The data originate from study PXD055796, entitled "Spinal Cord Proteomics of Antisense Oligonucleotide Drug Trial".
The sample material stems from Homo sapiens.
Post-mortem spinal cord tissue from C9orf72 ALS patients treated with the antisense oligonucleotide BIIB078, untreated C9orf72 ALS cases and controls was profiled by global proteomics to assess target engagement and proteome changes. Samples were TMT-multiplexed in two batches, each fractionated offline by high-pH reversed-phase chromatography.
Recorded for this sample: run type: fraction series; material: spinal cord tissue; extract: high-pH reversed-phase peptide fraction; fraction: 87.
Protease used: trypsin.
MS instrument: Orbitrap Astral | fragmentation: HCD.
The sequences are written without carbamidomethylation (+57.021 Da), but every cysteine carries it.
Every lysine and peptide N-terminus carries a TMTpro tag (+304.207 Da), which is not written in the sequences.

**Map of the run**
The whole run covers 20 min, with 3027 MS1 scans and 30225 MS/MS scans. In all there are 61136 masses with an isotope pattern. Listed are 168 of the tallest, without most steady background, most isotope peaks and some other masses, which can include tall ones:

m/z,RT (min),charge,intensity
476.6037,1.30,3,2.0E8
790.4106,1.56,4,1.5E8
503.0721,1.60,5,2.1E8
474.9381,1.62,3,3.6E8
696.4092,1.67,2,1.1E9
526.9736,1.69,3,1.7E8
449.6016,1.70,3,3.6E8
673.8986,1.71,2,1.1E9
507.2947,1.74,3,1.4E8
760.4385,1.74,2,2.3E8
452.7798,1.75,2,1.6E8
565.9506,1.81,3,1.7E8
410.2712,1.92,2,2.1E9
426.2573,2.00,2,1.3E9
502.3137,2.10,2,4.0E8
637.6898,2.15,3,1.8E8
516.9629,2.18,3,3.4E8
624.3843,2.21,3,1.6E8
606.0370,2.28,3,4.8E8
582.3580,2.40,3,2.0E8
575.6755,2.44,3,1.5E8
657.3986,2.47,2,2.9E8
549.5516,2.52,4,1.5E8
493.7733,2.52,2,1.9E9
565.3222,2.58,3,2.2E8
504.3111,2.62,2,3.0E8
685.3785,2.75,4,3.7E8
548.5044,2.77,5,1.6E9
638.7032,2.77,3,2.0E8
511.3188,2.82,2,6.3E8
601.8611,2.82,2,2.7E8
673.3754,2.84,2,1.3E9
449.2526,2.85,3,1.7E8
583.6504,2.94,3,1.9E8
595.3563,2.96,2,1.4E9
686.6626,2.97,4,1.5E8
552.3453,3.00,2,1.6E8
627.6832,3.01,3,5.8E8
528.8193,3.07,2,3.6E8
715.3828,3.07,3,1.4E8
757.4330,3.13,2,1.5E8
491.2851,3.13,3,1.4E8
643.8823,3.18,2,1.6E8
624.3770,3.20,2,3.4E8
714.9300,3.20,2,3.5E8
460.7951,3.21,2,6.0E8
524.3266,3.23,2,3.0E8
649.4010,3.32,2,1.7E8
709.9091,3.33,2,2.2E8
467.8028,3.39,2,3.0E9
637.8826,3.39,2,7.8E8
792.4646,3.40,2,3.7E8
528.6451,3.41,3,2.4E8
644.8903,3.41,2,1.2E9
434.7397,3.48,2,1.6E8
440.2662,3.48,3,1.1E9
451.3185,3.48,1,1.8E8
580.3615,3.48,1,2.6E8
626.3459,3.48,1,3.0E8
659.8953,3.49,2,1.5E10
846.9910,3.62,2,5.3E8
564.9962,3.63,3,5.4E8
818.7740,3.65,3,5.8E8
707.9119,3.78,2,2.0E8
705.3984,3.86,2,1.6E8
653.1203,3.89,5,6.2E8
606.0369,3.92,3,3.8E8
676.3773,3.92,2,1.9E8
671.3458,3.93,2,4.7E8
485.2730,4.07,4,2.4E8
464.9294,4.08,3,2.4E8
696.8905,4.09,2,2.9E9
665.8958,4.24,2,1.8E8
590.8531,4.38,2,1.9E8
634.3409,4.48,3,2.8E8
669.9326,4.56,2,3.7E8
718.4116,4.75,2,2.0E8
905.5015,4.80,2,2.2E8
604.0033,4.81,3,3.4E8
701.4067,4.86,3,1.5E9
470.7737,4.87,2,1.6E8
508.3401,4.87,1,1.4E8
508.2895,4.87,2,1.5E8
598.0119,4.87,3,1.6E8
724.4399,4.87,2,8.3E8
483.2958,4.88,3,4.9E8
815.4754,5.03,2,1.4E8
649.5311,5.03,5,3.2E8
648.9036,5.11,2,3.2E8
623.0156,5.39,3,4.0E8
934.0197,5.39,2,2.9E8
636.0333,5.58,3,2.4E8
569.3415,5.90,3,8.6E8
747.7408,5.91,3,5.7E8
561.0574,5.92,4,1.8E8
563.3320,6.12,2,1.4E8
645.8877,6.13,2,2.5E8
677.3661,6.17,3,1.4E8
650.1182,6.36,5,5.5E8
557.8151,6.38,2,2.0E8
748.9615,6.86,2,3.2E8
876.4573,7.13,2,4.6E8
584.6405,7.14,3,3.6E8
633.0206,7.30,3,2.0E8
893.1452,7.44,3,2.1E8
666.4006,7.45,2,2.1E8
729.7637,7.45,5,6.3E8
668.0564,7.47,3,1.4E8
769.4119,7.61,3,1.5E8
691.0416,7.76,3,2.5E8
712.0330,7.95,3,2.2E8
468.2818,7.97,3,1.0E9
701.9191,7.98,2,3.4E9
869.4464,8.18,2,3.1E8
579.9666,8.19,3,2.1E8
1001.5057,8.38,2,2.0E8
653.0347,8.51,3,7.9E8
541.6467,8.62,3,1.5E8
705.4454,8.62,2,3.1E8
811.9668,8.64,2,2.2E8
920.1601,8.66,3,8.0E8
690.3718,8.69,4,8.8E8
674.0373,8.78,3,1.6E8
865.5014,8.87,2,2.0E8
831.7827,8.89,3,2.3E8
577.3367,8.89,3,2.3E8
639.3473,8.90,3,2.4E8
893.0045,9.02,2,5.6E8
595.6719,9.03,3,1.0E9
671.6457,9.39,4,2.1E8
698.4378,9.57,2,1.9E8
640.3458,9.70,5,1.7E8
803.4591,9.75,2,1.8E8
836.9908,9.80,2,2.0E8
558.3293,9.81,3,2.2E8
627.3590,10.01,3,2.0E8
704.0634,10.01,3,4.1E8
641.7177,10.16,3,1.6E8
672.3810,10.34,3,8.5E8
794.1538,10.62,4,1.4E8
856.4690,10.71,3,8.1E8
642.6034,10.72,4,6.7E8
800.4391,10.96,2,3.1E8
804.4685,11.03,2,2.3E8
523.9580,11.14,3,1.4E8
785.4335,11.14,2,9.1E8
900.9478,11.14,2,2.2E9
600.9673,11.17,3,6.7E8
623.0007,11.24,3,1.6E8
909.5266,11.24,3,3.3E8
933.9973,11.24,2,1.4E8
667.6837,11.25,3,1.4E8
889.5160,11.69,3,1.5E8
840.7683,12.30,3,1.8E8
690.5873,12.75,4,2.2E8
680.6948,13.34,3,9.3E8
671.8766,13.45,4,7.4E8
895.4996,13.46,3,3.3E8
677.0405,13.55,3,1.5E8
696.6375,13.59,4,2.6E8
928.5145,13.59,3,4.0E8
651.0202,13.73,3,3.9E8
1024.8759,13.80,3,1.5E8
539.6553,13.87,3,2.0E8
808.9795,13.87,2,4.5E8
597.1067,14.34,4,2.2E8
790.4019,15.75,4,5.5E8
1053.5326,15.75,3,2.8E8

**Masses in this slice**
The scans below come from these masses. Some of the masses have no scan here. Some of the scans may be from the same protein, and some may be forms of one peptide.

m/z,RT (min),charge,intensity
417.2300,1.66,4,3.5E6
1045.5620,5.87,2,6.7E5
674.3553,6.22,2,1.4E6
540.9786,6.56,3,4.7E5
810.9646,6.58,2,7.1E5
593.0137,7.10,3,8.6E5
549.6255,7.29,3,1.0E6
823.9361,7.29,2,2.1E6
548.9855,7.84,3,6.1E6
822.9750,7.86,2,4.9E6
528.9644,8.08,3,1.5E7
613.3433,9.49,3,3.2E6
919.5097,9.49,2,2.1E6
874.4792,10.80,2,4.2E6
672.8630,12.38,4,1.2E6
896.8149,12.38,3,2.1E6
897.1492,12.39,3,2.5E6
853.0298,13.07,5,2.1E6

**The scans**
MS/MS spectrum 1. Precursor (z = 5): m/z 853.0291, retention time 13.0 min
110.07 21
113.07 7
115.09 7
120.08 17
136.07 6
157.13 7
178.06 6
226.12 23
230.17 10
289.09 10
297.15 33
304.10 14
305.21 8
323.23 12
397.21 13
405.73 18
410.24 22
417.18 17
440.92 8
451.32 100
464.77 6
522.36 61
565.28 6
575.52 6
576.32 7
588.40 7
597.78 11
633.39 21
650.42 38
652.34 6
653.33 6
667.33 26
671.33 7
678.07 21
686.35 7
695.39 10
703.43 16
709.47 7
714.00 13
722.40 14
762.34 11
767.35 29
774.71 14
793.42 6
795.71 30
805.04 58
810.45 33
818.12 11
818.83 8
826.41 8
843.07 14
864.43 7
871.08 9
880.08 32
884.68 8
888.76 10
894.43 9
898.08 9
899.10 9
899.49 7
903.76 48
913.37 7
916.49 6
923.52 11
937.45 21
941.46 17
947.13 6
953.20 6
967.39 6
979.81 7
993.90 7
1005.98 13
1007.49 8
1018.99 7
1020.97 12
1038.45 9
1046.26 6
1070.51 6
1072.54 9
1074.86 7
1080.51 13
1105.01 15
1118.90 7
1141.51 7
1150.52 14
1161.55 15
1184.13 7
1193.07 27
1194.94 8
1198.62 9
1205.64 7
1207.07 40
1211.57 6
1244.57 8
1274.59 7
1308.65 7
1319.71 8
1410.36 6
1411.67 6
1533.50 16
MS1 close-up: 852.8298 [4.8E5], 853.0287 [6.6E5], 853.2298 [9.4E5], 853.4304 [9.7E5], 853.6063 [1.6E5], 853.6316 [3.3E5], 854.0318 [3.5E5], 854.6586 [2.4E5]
Proposed sequence: AIVDCGFEHPSEVQHECIPQAILGMDVLCQAK isolated at M+1 - confident, 99%
Protein: ATP-dependent RNA helicase DDX39A (DDX39A, O00148) (or a close relative)
Labelled peaks:
* 451.32 = y1+
* 522.36 = y2+
* 650.42 = y3+
* 810.45 = y4+
* 405.73 = y4++
* 923.52 = y5+
* 588.40 = b3+
* 703.43 = b4+
* 667.33 = b9++
* 937.45 = b14++
* 1005.98 = b15++
* 1070.51 = b16++
* 714.00 = b16+++
* 1150.52 = b17++
* 767.35 = b17+++
* 1207.07 = b18++
* 805.04 = b18+++
* 880.08 = b20+++
* 903.76 = b21+++
* 1411.67 = b22++
* 941.46 = b22+++
* 633.39 = y3-NH3+
* 793.42 = y4-NH3+
* 397.21 = y4-NH3++
* 1308.65 = y9-NH3+
* 864.43 = b13-H2O++
* 1141.51 = b17-H2O++
* 226.12 = int. PQ
* 289.09 = int. CQ
* 297.15 = int. PQA
* 304.10 = int. GMD
* 410.24 = int. IPQA
* 417.18 = int. LGMD
* 110.07 = H immonium
* 120.08 = F immonium
* 305.21 = whole tag

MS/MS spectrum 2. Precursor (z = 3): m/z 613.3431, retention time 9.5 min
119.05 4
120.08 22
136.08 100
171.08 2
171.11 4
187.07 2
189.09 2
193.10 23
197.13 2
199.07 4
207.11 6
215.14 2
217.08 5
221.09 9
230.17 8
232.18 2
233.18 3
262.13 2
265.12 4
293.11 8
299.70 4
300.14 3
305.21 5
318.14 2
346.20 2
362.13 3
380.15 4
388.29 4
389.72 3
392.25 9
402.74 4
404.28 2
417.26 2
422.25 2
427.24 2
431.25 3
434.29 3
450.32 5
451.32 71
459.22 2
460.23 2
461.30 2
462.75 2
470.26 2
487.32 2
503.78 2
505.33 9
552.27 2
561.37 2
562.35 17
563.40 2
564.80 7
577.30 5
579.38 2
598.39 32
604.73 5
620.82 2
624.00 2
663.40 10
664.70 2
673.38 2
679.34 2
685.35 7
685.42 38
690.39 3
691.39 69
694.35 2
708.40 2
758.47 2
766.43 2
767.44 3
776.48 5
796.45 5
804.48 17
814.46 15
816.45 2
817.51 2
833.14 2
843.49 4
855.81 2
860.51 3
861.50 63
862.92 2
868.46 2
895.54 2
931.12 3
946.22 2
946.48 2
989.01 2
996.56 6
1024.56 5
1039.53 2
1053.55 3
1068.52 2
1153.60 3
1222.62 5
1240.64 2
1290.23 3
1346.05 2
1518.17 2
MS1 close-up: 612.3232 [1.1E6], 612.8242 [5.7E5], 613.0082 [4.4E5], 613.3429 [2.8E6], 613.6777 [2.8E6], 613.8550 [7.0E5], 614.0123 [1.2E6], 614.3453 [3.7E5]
Proposed sequence: SLGELGYESFK - confident, 99%
Protein: Opioid growth factor receptor-like protein 1 (OGFRL1, Q5TC84)
Labelled peaks:
* 451.32 = y1+
* 598.39 = y2+
* 299.70 = y2++
* 685.42 = y3+
* 814.46 = y4+
* 392.25 = b1+
* 505.33 = b2+
* 562.35 = b3+
* 691.39 = b4+
* 804.48 = b5+
* 861.50 = b6+
* 1024.56 = b7+
* 1153.60 = b8+
* 1240.64 = b9+
* 434.29 = y1-NH3+
* 796.45 = y4-H2O+
* 487.32 = b2-H2O+
* 673.38 = b4-H2O+
* 843.49 = b6-H2O+
* 1222.62 = b9-H2O+
* 663.40 = a4+
* 776.48 = a5+
* 996.56 = a7+
* 171.11 = int. LG
* 187.07 = int. GE
* 189.09 = int. ES-CO
* 193.10 = int. GY-CO
* 199.07 = int. ES-H2O
* 217.08 = int. ES
* 221.09 = int. GY
* 265.12 = int. YE-CO
* 293.11 = int. YE
* 362.13 = int. YES-H2O
* 380.15 = int. YES
* 120.08 = F immonium
* 136.08 = Y immonium
* 305.21 = whole tag

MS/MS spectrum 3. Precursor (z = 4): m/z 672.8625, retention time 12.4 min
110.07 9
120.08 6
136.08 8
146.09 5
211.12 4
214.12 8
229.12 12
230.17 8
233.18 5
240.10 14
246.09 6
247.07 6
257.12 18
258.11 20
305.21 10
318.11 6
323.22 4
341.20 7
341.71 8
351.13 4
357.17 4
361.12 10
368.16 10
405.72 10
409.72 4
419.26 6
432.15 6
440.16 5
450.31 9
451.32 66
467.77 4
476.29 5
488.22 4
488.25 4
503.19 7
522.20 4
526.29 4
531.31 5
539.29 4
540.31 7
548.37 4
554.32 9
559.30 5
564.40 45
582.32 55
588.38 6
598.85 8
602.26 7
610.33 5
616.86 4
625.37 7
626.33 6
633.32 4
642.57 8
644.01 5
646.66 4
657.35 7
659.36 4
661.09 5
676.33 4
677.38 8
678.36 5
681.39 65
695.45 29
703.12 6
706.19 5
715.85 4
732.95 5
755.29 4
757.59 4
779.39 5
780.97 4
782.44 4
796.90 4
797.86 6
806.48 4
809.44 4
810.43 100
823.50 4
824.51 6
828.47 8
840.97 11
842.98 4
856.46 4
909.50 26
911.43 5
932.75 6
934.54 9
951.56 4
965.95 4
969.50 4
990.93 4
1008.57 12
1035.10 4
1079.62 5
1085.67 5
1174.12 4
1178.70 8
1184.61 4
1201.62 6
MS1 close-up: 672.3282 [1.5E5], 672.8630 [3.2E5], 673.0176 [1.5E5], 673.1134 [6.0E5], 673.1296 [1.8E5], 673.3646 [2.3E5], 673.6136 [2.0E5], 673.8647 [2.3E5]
Proposed sequence: GGYVEVVNMDAAVQQQMLK - confident, 99%
Protein: Alanine aminotransferase 1 (GPT, P24298)
Labelled peaks:
* 451.32 = y1+
* 564.40 = y2+
* 695.45 = y3+
* 823.50 = y4+
* 951.56 = y5+
* 476.29 = y5++
* 1079.62 = y6+
* 540.31 = y6++
* 1178.70 = y7+
* 625.37 = y8++
* 419.26 = b2+
* 582.32 = b3+
* 681.39 = b4+
* 810.43 = b5+
* 909.50 = b6+
* 1008.57 = b7+
* 806.48 = y4-NH3+
* 934.54 = y5-NH3+
* 467.77 = y5-NH3++
* 554.32 = a3+
* 214.12 = int. VN
* 229.12 = int. VE
* 246.09 = int. NM
* 247.07 = int. MD
* 257.12 = int. QQ
* 258.11 = int. DAA
* 318.11 = int. MDA
* 361.12 = int. NMD
* 432.15 = int. NMDA
* 136.08 = Y immonium
* 305.21 = whole tag

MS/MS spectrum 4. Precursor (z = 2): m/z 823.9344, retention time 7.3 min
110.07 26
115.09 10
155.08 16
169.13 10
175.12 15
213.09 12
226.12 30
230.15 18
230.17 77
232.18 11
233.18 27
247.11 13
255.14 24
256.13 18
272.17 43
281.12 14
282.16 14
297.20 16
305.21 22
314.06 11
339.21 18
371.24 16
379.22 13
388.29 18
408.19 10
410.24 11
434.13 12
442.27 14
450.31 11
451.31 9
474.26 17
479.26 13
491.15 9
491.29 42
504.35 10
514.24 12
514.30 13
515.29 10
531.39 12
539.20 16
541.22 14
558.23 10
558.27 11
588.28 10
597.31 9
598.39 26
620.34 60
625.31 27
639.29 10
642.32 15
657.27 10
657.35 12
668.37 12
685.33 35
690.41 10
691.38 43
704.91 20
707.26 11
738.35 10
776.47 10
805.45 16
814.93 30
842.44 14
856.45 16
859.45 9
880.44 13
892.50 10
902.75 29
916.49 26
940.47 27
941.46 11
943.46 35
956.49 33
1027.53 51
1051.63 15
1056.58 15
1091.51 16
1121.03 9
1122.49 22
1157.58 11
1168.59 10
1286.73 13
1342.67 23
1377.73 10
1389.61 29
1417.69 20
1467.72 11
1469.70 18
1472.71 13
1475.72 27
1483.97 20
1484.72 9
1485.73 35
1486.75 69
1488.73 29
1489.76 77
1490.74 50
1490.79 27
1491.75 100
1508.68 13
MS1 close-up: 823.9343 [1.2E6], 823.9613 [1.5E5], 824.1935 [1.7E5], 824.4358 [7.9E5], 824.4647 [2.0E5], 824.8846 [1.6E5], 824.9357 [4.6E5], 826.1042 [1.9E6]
Proposed sequence: WEAPQISCVPR - confident, 99%
Protein: Brevican core protein (BCAN, Q96GW7)
Labelled peaks:
* 175.12 = y1+
* 272.17 = y2+
* 371.24 = y3+
* 859.45 = y7+
* 956.49 = y8+
* 1027.53 = y9+
* 491.29 = b1+
* 620.34 = b2+
* 691.38 = b3+
* 916.49 = b5+
* 255.14 = y2-NH3+
* 514.24 = y4-NH3+
* 814.93 = parent-H2O++
* 305.21 = whole tag

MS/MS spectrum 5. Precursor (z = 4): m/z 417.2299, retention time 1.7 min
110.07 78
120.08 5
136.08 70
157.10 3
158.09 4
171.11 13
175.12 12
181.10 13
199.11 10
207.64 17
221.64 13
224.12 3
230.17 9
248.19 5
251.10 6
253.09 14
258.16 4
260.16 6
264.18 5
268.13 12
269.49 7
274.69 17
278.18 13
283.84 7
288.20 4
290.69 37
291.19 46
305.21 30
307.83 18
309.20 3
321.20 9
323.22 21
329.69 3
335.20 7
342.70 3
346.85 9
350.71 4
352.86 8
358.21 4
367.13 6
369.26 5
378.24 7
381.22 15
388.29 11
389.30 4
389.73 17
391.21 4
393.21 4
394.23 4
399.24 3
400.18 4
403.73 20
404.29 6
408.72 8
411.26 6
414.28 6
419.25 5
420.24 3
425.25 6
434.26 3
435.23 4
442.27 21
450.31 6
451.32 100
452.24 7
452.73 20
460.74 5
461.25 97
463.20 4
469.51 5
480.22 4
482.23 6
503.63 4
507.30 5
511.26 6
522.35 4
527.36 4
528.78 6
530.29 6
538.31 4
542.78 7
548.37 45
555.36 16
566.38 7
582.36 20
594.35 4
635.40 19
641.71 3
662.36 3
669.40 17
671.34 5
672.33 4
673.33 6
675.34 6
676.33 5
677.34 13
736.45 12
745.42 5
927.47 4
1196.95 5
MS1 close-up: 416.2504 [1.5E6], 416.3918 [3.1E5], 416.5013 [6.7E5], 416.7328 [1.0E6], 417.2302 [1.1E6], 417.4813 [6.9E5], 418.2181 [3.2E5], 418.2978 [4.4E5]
Proposed sequence: HLNHDYMK - confident, 99%
Protein: Protein Niban 1 (NIBAN1, Q9BZQ8)
Labelled peaks:
* 451.32 = y1+
* 582.36 = y2+
* 745.42 = y3+
* 442.27 = b1+
* 221.64 = b1++
* 555.36 = b2+
* 278.18 = b2++
* 669.40 = b3+
* 335.20 = b3++
* 403.73 = b4++
* 269.49 = b4+++
* 461.25 = b5++
* 307.83 = b5+++
* 542.78 = b6++
* 452.24 = b5-H2O++
* 452.73 = b5-NH3++
* 414.28 = a1+
* 527.36 = a2+
* 253.09 = int. HD
* 367.13 = int. NHD
* 480.22 = int. LNHD
* 110.07 = H immonium
* 136.08 = Y immonium
* 305.21 = whole tag

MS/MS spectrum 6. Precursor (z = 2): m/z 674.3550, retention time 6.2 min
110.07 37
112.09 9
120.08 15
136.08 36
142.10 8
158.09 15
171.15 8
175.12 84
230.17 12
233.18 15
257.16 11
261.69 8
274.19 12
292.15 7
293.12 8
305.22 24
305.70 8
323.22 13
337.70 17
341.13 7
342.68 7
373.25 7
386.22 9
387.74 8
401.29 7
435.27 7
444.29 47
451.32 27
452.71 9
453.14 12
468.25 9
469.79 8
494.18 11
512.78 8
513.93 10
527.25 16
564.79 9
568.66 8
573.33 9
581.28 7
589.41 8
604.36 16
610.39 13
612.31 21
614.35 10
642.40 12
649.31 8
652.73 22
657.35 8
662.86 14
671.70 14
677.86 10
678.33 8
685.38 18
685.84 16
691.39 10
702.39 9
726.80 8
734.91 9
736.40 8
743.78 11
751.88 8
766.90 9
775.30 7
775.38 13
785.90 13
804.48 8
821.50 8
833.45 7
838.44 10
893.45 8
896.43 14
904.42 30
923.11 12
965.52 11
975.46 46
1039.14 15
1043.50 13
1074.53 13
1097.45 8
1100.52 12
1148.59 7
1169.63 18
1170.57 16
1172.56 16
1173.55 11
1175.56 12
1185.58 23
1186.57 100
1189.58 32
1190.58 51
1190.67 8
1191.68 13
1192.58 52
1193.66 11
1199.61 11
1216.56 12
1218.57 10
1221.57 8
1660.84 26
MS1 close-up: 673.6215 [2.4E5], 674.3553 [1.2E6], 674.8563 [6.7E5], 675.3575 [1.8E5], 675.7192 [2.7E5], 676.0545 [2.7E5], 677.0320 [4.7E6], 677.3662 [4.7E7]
Proposed sequence: FCYEAVVR - confident, 99%
Protein: Tyrosine-protein phosphatase non-receptor type 23 (PTPN23, Q9H3S7)
Labelled peaks:
* 175.12 = y1+
* 274.19 = y2+
* 373.25 = y3+
* 444.29 = y4+
* 573.33 = y5+
* 736.40 = y6+
* 896.43 = y7+
* 612.31 = b2+
* 775.38 = b3+
* 904.42 = b4+
* 975.46 = b5+
* 1074.53 = b6+
* 158.09 = y1-NH3+
* 257.16 = y2-NH3+
* 453.14 = int. CYE
* 112.09 = R-NH3 immonium
* 120.08 = F immonium
* 136.08 = Y immonium
* 305.22 = whole tag

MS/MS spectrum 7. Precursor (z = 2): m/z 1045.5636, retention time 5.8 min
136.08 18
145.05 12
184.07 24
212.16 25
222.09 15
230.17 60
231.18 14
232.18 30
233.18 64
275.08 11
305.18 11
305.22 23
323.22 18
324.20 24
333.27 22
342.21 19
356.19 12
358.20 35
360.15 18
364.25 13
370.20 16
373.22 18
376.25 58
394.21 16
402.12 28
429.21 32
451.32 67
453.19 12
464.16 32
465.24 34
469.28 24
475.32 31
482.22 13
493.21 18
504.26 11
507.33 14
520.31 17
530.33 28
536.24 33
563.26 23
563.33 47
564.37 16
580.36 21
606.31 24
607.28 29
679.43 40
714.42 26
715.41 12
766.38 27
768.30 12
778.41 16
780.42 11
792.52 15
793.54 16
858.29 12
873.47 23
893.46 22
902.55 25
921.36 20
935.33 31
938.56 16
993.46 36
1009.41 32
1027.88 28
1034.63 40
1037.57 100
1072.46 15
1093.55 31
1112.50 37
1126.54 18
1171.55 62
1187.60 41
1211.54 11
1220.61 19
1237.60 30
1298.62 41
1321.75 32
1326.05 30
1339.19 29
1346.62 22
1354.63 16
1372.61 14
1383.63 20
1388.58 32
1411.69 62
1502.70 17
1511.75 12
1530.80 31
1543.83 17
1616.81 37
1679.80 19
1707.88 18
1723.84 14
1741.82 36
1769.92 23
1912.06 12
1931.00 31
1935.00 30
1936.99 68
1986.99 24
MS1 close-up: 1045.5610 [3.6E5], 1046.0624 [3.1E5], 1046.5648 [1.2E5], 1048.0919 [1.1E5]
Proposed sequence: AVGNCSYNQLVEK - confident, 98%
Protein: Ubiquitin carboxyl-terminal hydrolase MINDY-2 (MINDY2, Q8NBR6)
Labelled peaks:
* 451.32 = y1+
* 580.36 = y2+
* 679.43 = y3+
* 792.52 = y4+
* 1034.63 = y6+
* 376.25 = b1+
* 475.32 = b2+
* 893.46 = b6+
* 1298.62 = b9+
* 1411.69 = b10+
* 563.33 = y2-NH3+
* 902.55 = y5-H2O+
* 136.08 = Y immonium
* 305.22 = whole tag

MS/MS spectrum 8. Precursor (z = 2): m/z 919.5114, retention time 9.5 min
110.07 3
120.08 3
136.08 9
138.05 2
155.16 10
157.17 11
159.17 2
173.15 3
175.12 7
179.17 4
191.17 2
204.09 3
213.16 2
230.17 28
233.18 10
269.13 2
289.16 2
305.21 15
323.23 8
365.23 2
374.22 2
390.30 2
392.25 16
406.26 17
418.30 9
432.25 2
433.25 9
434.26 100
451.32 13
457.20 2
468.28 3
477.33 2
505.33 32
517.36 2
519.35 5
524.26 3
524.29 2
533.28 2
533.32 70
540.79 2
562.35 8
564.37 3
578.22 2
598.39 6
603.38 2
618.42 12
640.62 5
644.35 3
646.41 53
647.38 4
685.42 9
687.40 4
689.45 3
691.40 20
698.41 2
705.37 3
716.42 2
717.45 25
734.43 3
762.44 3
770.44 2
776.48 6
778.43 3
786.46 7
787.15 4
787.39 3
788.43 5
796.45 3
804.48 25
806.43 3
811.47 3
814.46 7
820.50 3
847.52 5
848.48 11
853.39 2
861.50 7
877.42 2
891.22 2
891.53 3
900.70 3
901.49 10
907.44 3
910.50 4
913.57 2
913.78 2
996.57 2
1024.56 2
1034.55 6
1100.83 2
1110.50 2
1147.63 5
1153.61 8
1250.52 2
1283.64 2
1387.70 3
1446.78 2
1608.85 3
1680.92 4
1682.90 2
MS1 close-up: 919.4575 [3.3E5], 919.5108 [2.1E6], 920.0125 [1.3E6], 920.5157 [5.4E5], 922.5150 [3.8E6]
The same neutral mass as scan 2, at another charge and at about the same time. The peaks in common include that scan's b5+, b6+, b7+, b8+, y1+, y2+, y3+ and y4+.
Proposed sequence: SLGELGYESFK - confident, 99%
Protein: Opioid growth factor receptor-like protein 1 (OGFRL1, Q5TC84)
Labelled peaks:
* 451.32 = y1+
* 598.39 = y2+
* 685.42 = y3+
* 814.46 = y4+
* 1034.55 = y6+
* 1147.63 = y7+
* 1446.78 = y10+
* 392.25 = b1+
* 505.33 = b2+
* 562.35 = b3+
* 691.40 = b4+
* 804.48 = b5+
* 861.50 = b6+
* 1024.56 = b7+
* 1153.61 = b8+
* 1387.70 = b10+
* 796.45 = y4-H2O+
* 786.46 = b5-H2O+
* 477.33 = a2+
* 776.48 = a5+
* 996.57 = a7+
* 910.50 = parent-H2O++
* 120.08 = F immonium
* 136.08 = Y immonium
* 305.21 = whole tag

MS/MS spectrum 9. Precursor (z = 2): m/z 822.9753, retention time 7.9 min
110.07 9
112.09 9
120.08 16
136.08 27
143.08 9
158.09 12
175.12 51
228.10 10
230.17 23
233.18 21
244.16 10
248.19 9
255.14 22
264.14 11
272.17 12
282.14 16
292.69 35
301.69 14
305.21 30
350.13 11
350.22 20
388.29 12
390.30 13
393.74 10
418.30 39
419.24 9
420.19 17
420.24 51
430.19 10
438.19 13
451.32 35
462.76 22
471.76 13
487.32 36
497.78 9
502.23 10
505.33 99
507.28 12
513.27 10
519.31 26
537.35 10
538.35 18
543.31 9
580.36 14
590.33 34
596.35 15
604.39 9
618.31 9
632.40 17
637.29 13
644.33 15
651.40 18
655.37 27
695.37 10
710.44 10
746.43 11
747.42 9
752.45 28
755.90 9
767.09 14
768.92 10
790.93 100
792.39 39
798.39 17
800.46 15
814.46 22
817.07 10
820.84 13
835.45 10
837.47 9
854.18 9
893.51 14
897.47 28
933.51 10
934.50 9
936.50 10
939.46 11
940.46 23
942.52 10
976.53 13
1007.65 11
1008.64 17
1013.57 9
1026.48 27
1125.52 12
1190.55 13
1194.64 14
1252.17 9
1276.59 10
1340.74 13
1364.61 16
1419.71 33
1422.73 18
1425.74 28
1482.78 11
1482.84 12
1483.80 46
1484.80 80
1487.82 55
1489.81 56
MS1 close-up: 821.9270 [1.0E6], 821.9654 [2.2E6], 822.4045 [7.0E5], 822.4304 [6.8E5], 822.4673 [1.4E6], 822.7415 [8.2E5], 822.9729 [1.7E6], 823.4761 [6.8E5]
Proposed sequence: DVINFTAEK - confident, 99%
Protein: Molybdopterin synthase catalytic subunit (MOCS2, O96007)
Labelled peaks:
* 451.32 = y1+
* 580.36 = y2+
* 651.40 = y3+
* 752.45 = y4+
* 1013.57 = y6+
* 507.28 = y6++
* 420.24 = b1+
* 519.31 = b2+
* 632.40 = b3+
* 746.43 = b4+
* 893.51 = b5+
* 1194.64 = b8+
* 976.53 = b6-H2O+
* 604.39 = a3+
* 814.46 = parent-NH3++
* 120.08 = F immonium
* 305.21 = whole tag
Probable co-eluting peptide: LSPPSSSAASSYSFSDLNSTR/3 at m/z 822.41, with y1+ 175.12, b2+ 505.33, y5+ 590.33, y8+ 939.46, y9+ 1026.48, y11+ 1276.59

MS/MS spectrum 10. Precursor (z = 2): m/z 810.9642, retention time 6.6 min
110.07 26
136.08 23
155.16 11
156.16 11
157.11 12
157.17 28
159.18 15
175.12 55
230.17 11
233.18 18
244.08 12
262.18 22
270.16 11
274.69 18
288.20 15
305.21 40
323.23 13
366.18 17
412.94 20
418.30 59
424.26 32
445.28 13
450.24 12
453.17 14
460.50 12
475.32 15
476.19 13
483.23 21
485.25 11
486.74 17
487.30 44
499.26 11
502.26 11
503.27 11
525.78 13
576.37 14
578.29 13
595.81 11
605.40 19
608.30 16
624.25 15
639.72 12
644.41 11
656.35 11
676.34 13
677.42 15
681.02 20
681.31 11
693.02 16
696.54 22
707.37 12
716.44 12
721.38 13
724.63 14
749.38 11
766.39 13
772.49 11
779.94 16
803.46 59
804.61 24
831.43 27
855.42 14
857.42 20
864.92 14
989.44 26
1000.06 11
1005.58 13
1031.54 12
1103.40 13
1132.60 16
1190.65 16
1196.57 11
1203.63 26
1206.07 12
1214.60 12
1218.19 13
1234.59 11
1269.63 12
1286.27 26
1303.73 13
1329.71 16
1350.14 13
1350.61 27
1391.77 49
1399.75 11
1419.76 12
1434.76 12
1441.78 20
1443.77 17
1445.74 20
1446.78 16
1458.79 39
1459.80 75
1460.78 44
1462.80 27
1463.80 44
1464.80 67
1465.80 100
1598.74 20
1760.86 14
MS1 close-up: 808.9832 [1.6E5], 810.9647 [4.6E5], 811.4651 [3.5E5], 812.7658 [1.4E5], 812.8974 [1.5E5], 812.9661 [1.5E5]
Proposed sequence: LATSLGASEQALR - fairly confident, 90%
Protein: Lysophospholipid acyltransferase 5 (LPCAT3, Q6P1A2)
Labelled peaks:
* 175.12 = y1+
* 288.20 = y2+
* 487.30 = y4+
* 831.43 = y8+
* 1031.54 = y10+
* 1132.60 = y11+
* 1203.63 = y12+
* 418.30 = b1+
* 677.42 = b4+
* 1005.58 = b8+
* 157.11 = y1-H2O+
* 772.49 = b5-H2O+
* 305.21 = whole tag

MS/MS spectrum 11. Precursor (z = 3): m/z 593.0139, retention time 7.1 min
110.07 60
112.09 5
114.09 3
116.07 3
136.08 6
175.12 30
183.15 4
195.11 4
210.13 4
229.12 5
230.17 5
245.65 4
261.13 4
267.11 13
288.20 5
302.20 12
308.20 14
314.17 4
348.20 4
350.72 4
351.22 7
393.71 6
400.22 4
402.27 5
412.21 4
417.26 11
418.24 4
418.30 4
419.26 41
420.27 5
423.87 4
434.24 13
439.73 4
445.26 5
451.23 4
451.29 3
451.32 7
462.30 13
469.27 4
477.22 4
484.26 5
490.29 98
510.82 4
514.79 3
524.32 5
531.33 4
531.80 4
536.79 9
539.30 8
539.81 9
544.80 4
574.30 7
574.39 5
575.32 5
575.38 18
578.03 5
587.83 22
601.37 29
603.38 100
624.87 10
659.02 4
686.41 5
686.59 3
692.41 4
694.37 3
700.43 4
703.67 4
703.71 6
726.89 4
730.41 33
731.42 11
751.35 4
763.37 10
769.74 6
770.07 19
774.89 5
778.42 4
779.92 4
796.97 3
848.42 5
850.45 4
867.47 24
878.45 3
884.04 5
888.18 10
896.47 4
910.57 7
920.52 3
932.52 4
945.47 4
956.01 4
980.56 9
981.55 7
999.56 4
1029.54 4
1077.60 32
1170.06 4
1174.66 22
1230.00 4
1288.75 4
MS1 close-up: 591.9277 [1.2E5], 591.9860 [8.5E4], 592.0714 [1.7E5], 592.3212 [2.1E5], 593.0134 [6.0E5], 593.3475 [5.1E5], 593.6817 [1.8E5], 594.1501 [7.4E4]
Proposed sequence: NALPPLHEALLER - confident, 99%
Protein: Threonine synthase-like 1 (THNSL1, Q8IYQ7)
Labelled peaks:
* 175.12 = y1+
* 601.37 = y5+
* 730.41 = y6+
* 867.47 = y7+
* 434.24 = y7++
* 1077.60 = y9+
* 539.30 = y9++
* 1174.66 = y10+
* 587.83 = y10++
* 419.26 = b1+
* 490.29 = b2+
* 603.38 = b3+
* 700.43 = b4+
* 910.57 = b6+
* 524.32 = b7++
* 400.22 = y3-NH3+
* 850.45 = y7-NH3+
* 462.30 = a2+
* 575.38 = a3+
* 195.11 = int. PP
* 267.11 = int. HE
* 308.20 = int. LPP
* 314.17 = int. EAL
* 348.20 = int. PLH
* 445.26 = int. PPLH
* 451.23 = int. LHEA
* 574.30 = int. PPLHE
* 110.07 = H immonium
* 112.09 = R-NH3 immonium

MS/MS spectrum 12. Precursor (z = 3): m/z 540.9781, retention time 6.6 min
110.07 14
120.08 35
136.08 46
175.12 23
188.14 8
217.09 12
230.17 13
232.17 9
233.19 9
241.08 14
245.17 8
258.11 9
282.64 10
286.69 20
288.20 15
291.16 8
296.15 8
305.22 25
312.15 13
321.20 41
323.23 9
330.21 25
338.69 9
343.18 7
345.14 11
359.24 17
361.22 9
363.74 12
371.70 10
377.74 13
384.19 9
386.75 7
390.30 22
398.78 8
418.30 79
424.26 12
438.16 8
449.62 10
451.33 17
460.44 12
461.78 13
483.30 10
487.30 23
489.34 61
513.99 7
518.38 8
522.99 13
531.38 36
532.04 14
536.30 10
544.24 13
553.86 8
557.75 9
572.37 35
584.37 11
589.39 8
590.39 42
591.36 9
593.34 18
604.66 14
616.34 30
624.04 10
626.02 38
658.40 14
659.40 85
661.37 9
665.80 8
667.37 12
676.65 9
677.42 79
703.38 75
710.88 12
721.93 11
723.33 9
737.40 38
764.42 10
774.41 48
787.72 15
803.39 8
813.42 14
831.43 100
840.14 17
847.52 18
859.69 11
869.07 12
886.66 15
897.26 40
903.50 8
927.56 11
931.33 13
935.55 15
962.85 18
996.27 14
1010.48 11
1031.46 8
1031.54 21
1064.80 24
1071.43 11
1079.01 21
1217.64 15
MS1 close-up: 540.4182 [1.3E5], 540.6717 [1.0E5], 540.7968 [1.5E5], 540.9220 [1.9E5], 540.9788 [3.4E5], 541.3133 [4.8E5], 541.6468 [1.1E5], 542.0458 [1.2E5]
Same neutral mass as scan 10, at another charge and at about the same time. Recurring here: that scan's b1+, b4+, y1+, y2+, y4+, y8+ and y10+.
Proposed sequence: LATSLGASEQALR - confident, 99%
Protein: Lysophospholipid acyltransferase 5 (LPCAT3, Q6P1A2)
Labelled peaks:
* 175.12 = y1+
* 288.20 = y2+
* 359.24 = y3+
* 487.30 = y4+
* 616.34 = y5+
* 703.38 = y6+
* 774.41 = y7+
* 831.43 = y8+
* 1031.54 = y10+
* 418.30 = b1+
* 489.34 = b2+
* 590.39 = b3+
* 677.42 = b4+
* 847.52 = b6+
* 343.18 = y6-H2O++
* 813.42 = y8-H2O+
* 572.37 = b3-H2O+
* 659.40 = b4-H2O+
* 390.30 = a1+
* 258.11 = int. EQ
* 345.14 = int. SEQ
* 305.22 = whole tag

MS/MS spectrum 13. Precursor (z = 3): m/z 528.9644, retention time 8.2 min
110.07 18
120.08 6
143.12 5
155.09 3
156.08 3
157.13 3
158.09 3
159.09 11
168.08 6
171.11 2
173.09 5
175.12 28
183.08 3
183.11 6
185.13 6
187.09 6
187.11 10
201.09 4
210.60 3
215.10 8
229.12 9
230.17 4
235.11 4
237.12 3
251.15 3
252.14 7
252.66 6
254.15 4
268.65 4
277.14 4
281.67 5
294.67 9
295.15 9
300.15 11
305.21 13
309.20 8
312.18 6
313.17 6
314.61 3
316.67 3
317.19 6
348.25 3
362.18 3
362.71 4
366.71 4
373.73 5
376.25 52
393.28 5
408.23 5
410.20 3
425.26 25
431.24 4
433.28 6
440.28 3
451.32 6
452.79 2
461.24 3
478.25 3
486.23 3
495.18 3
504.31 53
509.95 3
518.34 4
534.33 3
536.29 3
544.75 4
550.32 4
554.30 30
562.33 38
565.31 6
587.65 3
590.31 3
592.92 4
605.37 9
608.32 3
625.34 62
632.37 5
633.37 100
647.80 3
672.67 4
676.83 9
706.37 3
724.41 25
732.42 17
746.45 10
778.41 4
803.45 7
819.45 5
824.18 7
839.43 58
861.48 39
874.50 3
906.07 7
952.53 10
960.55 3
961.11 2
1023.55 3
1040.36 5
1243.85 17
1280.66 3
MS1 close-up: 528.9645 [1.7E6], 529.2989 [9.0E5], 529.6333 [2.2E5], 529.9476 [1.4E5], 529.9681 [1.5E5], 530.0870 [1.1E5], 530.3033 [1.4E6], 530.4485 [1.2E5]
Proposed sequence: AWALDVAELHR - confident, 99%
Protein: Alanine aminotransferase 1 (GPT, P24298)
Labelled peaks:
* 175.12 = y1+
* 312.18 = y2+
* 425.26 = y3+
* 554.30 = y4+
* 625.34 = y5+
* 313.17 = y5++
* 724.41 = y6+
* 362.71 = y6++
* 839.43 = y7+
* 952.53 = y8+
* 1023.55 = y9+
* 376.25 = b1+
* 562.33 = b2+
* 633.37 = b3+
* 746.45 = b4+
* 861.48 = b5+
* 960.55 = b6+
* 158.09 = y1-NH3+
* 295.15 = y2-NH3+
* 408.23 = y3-NH3+
* 536.29 = y4-H2O+
* 268.65 = y4-H2O++
* 608.32 = y5-NH3+
* 348.25 = a1+
* 534.33 = a2+
* 605.37 = a3+
* 143.12 = int. VA-CO
* 157.13 = int. AL-CO
* 171.11 = int. VA
* 173.09 = int. AE-CO
* 183.08 = int. AE-H2O
* 185.13 = int. AL
* 187.11 = int. DV-CO
* 201.09 = int. AE
* 215.10 = int. DV
* 229.12 = int. LD
* 251.15 = int. LH
* 300.15 = int. ALD
* 486.23 = int. WALD
* 110.07 = H immonium
* 159.09 = W immonium
* 305.21 = whole tag

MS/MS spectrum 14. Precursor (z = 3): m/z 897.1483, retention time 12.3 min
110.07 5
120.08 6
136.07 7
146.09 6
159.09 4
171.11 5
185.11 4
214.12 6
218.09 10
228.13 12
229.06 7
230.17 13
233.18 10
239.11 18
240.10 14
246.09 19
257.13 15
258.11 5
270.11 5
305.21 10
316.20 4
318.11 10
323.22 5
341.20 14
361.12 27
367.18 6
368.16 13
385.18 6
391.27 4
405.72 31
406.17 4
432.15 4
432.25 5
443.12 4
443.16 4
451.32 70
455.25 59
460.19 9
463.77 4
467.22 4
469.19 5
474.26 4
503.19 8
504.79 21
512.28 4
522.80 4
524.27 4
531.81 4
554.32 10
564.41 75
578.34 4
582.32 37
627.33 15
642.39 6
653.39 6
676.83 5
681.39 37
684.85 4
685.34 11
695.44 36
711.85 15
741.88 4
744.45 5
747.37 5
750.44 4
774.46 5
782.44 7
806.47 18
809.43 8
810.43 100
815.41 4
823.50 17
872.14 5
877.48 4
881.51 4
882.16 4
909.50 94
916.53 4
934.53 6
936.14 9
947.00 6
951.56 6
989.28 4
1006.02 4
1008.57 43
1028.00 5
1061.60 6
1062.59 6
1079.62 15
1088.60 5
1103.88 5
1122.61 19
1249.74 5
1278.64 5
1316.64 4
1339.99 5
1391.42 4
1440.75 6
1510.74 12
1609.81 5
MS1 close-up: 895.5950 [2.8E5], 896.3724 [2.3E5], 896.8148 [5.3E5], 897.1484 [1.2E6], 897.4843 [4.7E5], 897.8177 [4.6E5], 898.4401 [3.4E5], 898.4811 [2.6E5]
Proposed sequence: GGYVEVVNMDAAVQQQMLK isolated at M+1 - confident, 99%
Protein: Alanine aminotransferase 1 (GPT, P24298)
Labelled peaks:
* 451.32 = y1+
* 564.41 = y2+
* 695.44 = y3+
* 823.50 = y4+
* 951.56 = y5+
* 1079.62 = y6+
* 1249.74 = y8+
* 582.32 = b3+
* 681.39 = b4+
* 810.43 = b5+
* 909.50 = b6+
* 1008.57 = b7+
* 1122.61 = b8+
* 1510.74 = b12+
* 1609.81 = b13+
* 806.47 = y4-NH3+
* 934.53 = y5-NH3+
* 1062.59 = y6-NH3+
* 391.27 = a2+
* 554.32 = a3+
* 881.51 = a6+
* 171.11 = int. AV
* 214.12 = int. VN
* 218.09 = int. NM-CO
* 228.13 = int. VQ
* 246.09 = int. NM
* 257.13 = int. QQ
* 258.11 = int. DAA
* 318.11 = int. MDA
* 361.12 = int. NMD
* 385.18 = int. QQQ
* 432.15 = int. NMDA
* 460.19 = int. VNMD
* 136.07 = Y immonium
* 305.21 = whole tag

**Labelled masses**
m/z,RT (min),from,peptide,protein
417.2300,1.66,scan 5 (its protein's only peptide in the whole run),HLNHDYMK,NIBAN1 (rests on one peptide)
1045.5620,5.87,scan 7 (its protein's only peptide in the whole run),AVGNCSYNQLVEK,MINDY2 (rests on one peptide)
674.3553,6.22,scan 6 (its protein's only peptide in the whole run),FCYEAVVR,PTPN23 (rests on one peptide)
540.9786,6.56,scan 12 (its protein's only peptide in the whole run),LATSLGASEQALR,LPCAT3 (rests on one peptide)
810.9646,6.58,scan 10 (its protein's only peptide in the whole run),LATSLGASEQALR,LPCAT3 (rests on one peptide)
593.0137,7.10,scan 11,NALPPLHEALLER,THNSL1
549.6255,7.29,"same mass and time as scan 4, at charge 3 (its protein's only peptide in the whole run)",WEAPQISCVPR,BCAN (rests on one peptide)
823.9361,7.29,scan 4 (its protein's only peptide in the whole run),WEAPQISCVPR,BCAN (rests on one peptide)
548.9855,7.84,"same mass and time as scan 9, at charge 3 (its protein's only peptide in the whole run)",DVINFTAEK,MOCS2 (rests on one peptide)
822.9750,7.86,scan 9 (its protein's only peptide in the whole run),DVINFTAEK,MOCS2 (rests on one peptide)
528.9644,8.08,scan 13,AWALDVAELHR,GPT
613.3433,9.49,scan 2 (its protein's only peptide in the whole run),SLGELGYESFK,OGFRL1 (rests on one peptide)
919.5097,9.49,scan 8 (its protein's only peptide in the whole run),SLGELGYESFK,OGFRL1 (rests on one peptide)
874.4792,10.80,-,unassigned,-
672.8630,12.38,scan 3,GGYVEVVNMDAAVQQQMLK,GPT
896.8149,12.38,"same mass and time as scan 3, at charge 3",GGYVEVVNMDAAVQQQMLK,GPT
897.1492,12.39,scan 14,GGYVEVVNMDAAVQQQMLK isolated at M+1,GPT
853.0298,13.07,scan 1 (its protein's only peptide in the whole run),AIVDCGFEHPSEVQHECIPQAILGMDVLCQAK isolated at M+1,DDX39A (or a close relative) (rests on one peptide)

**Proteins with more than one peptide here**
- Scans 3, 13 and 14: 2 peptides of Alanine aminotransferase 1 (GPT, P24298). These scans cover residues 213-223 and 324-342 of its 496 residues.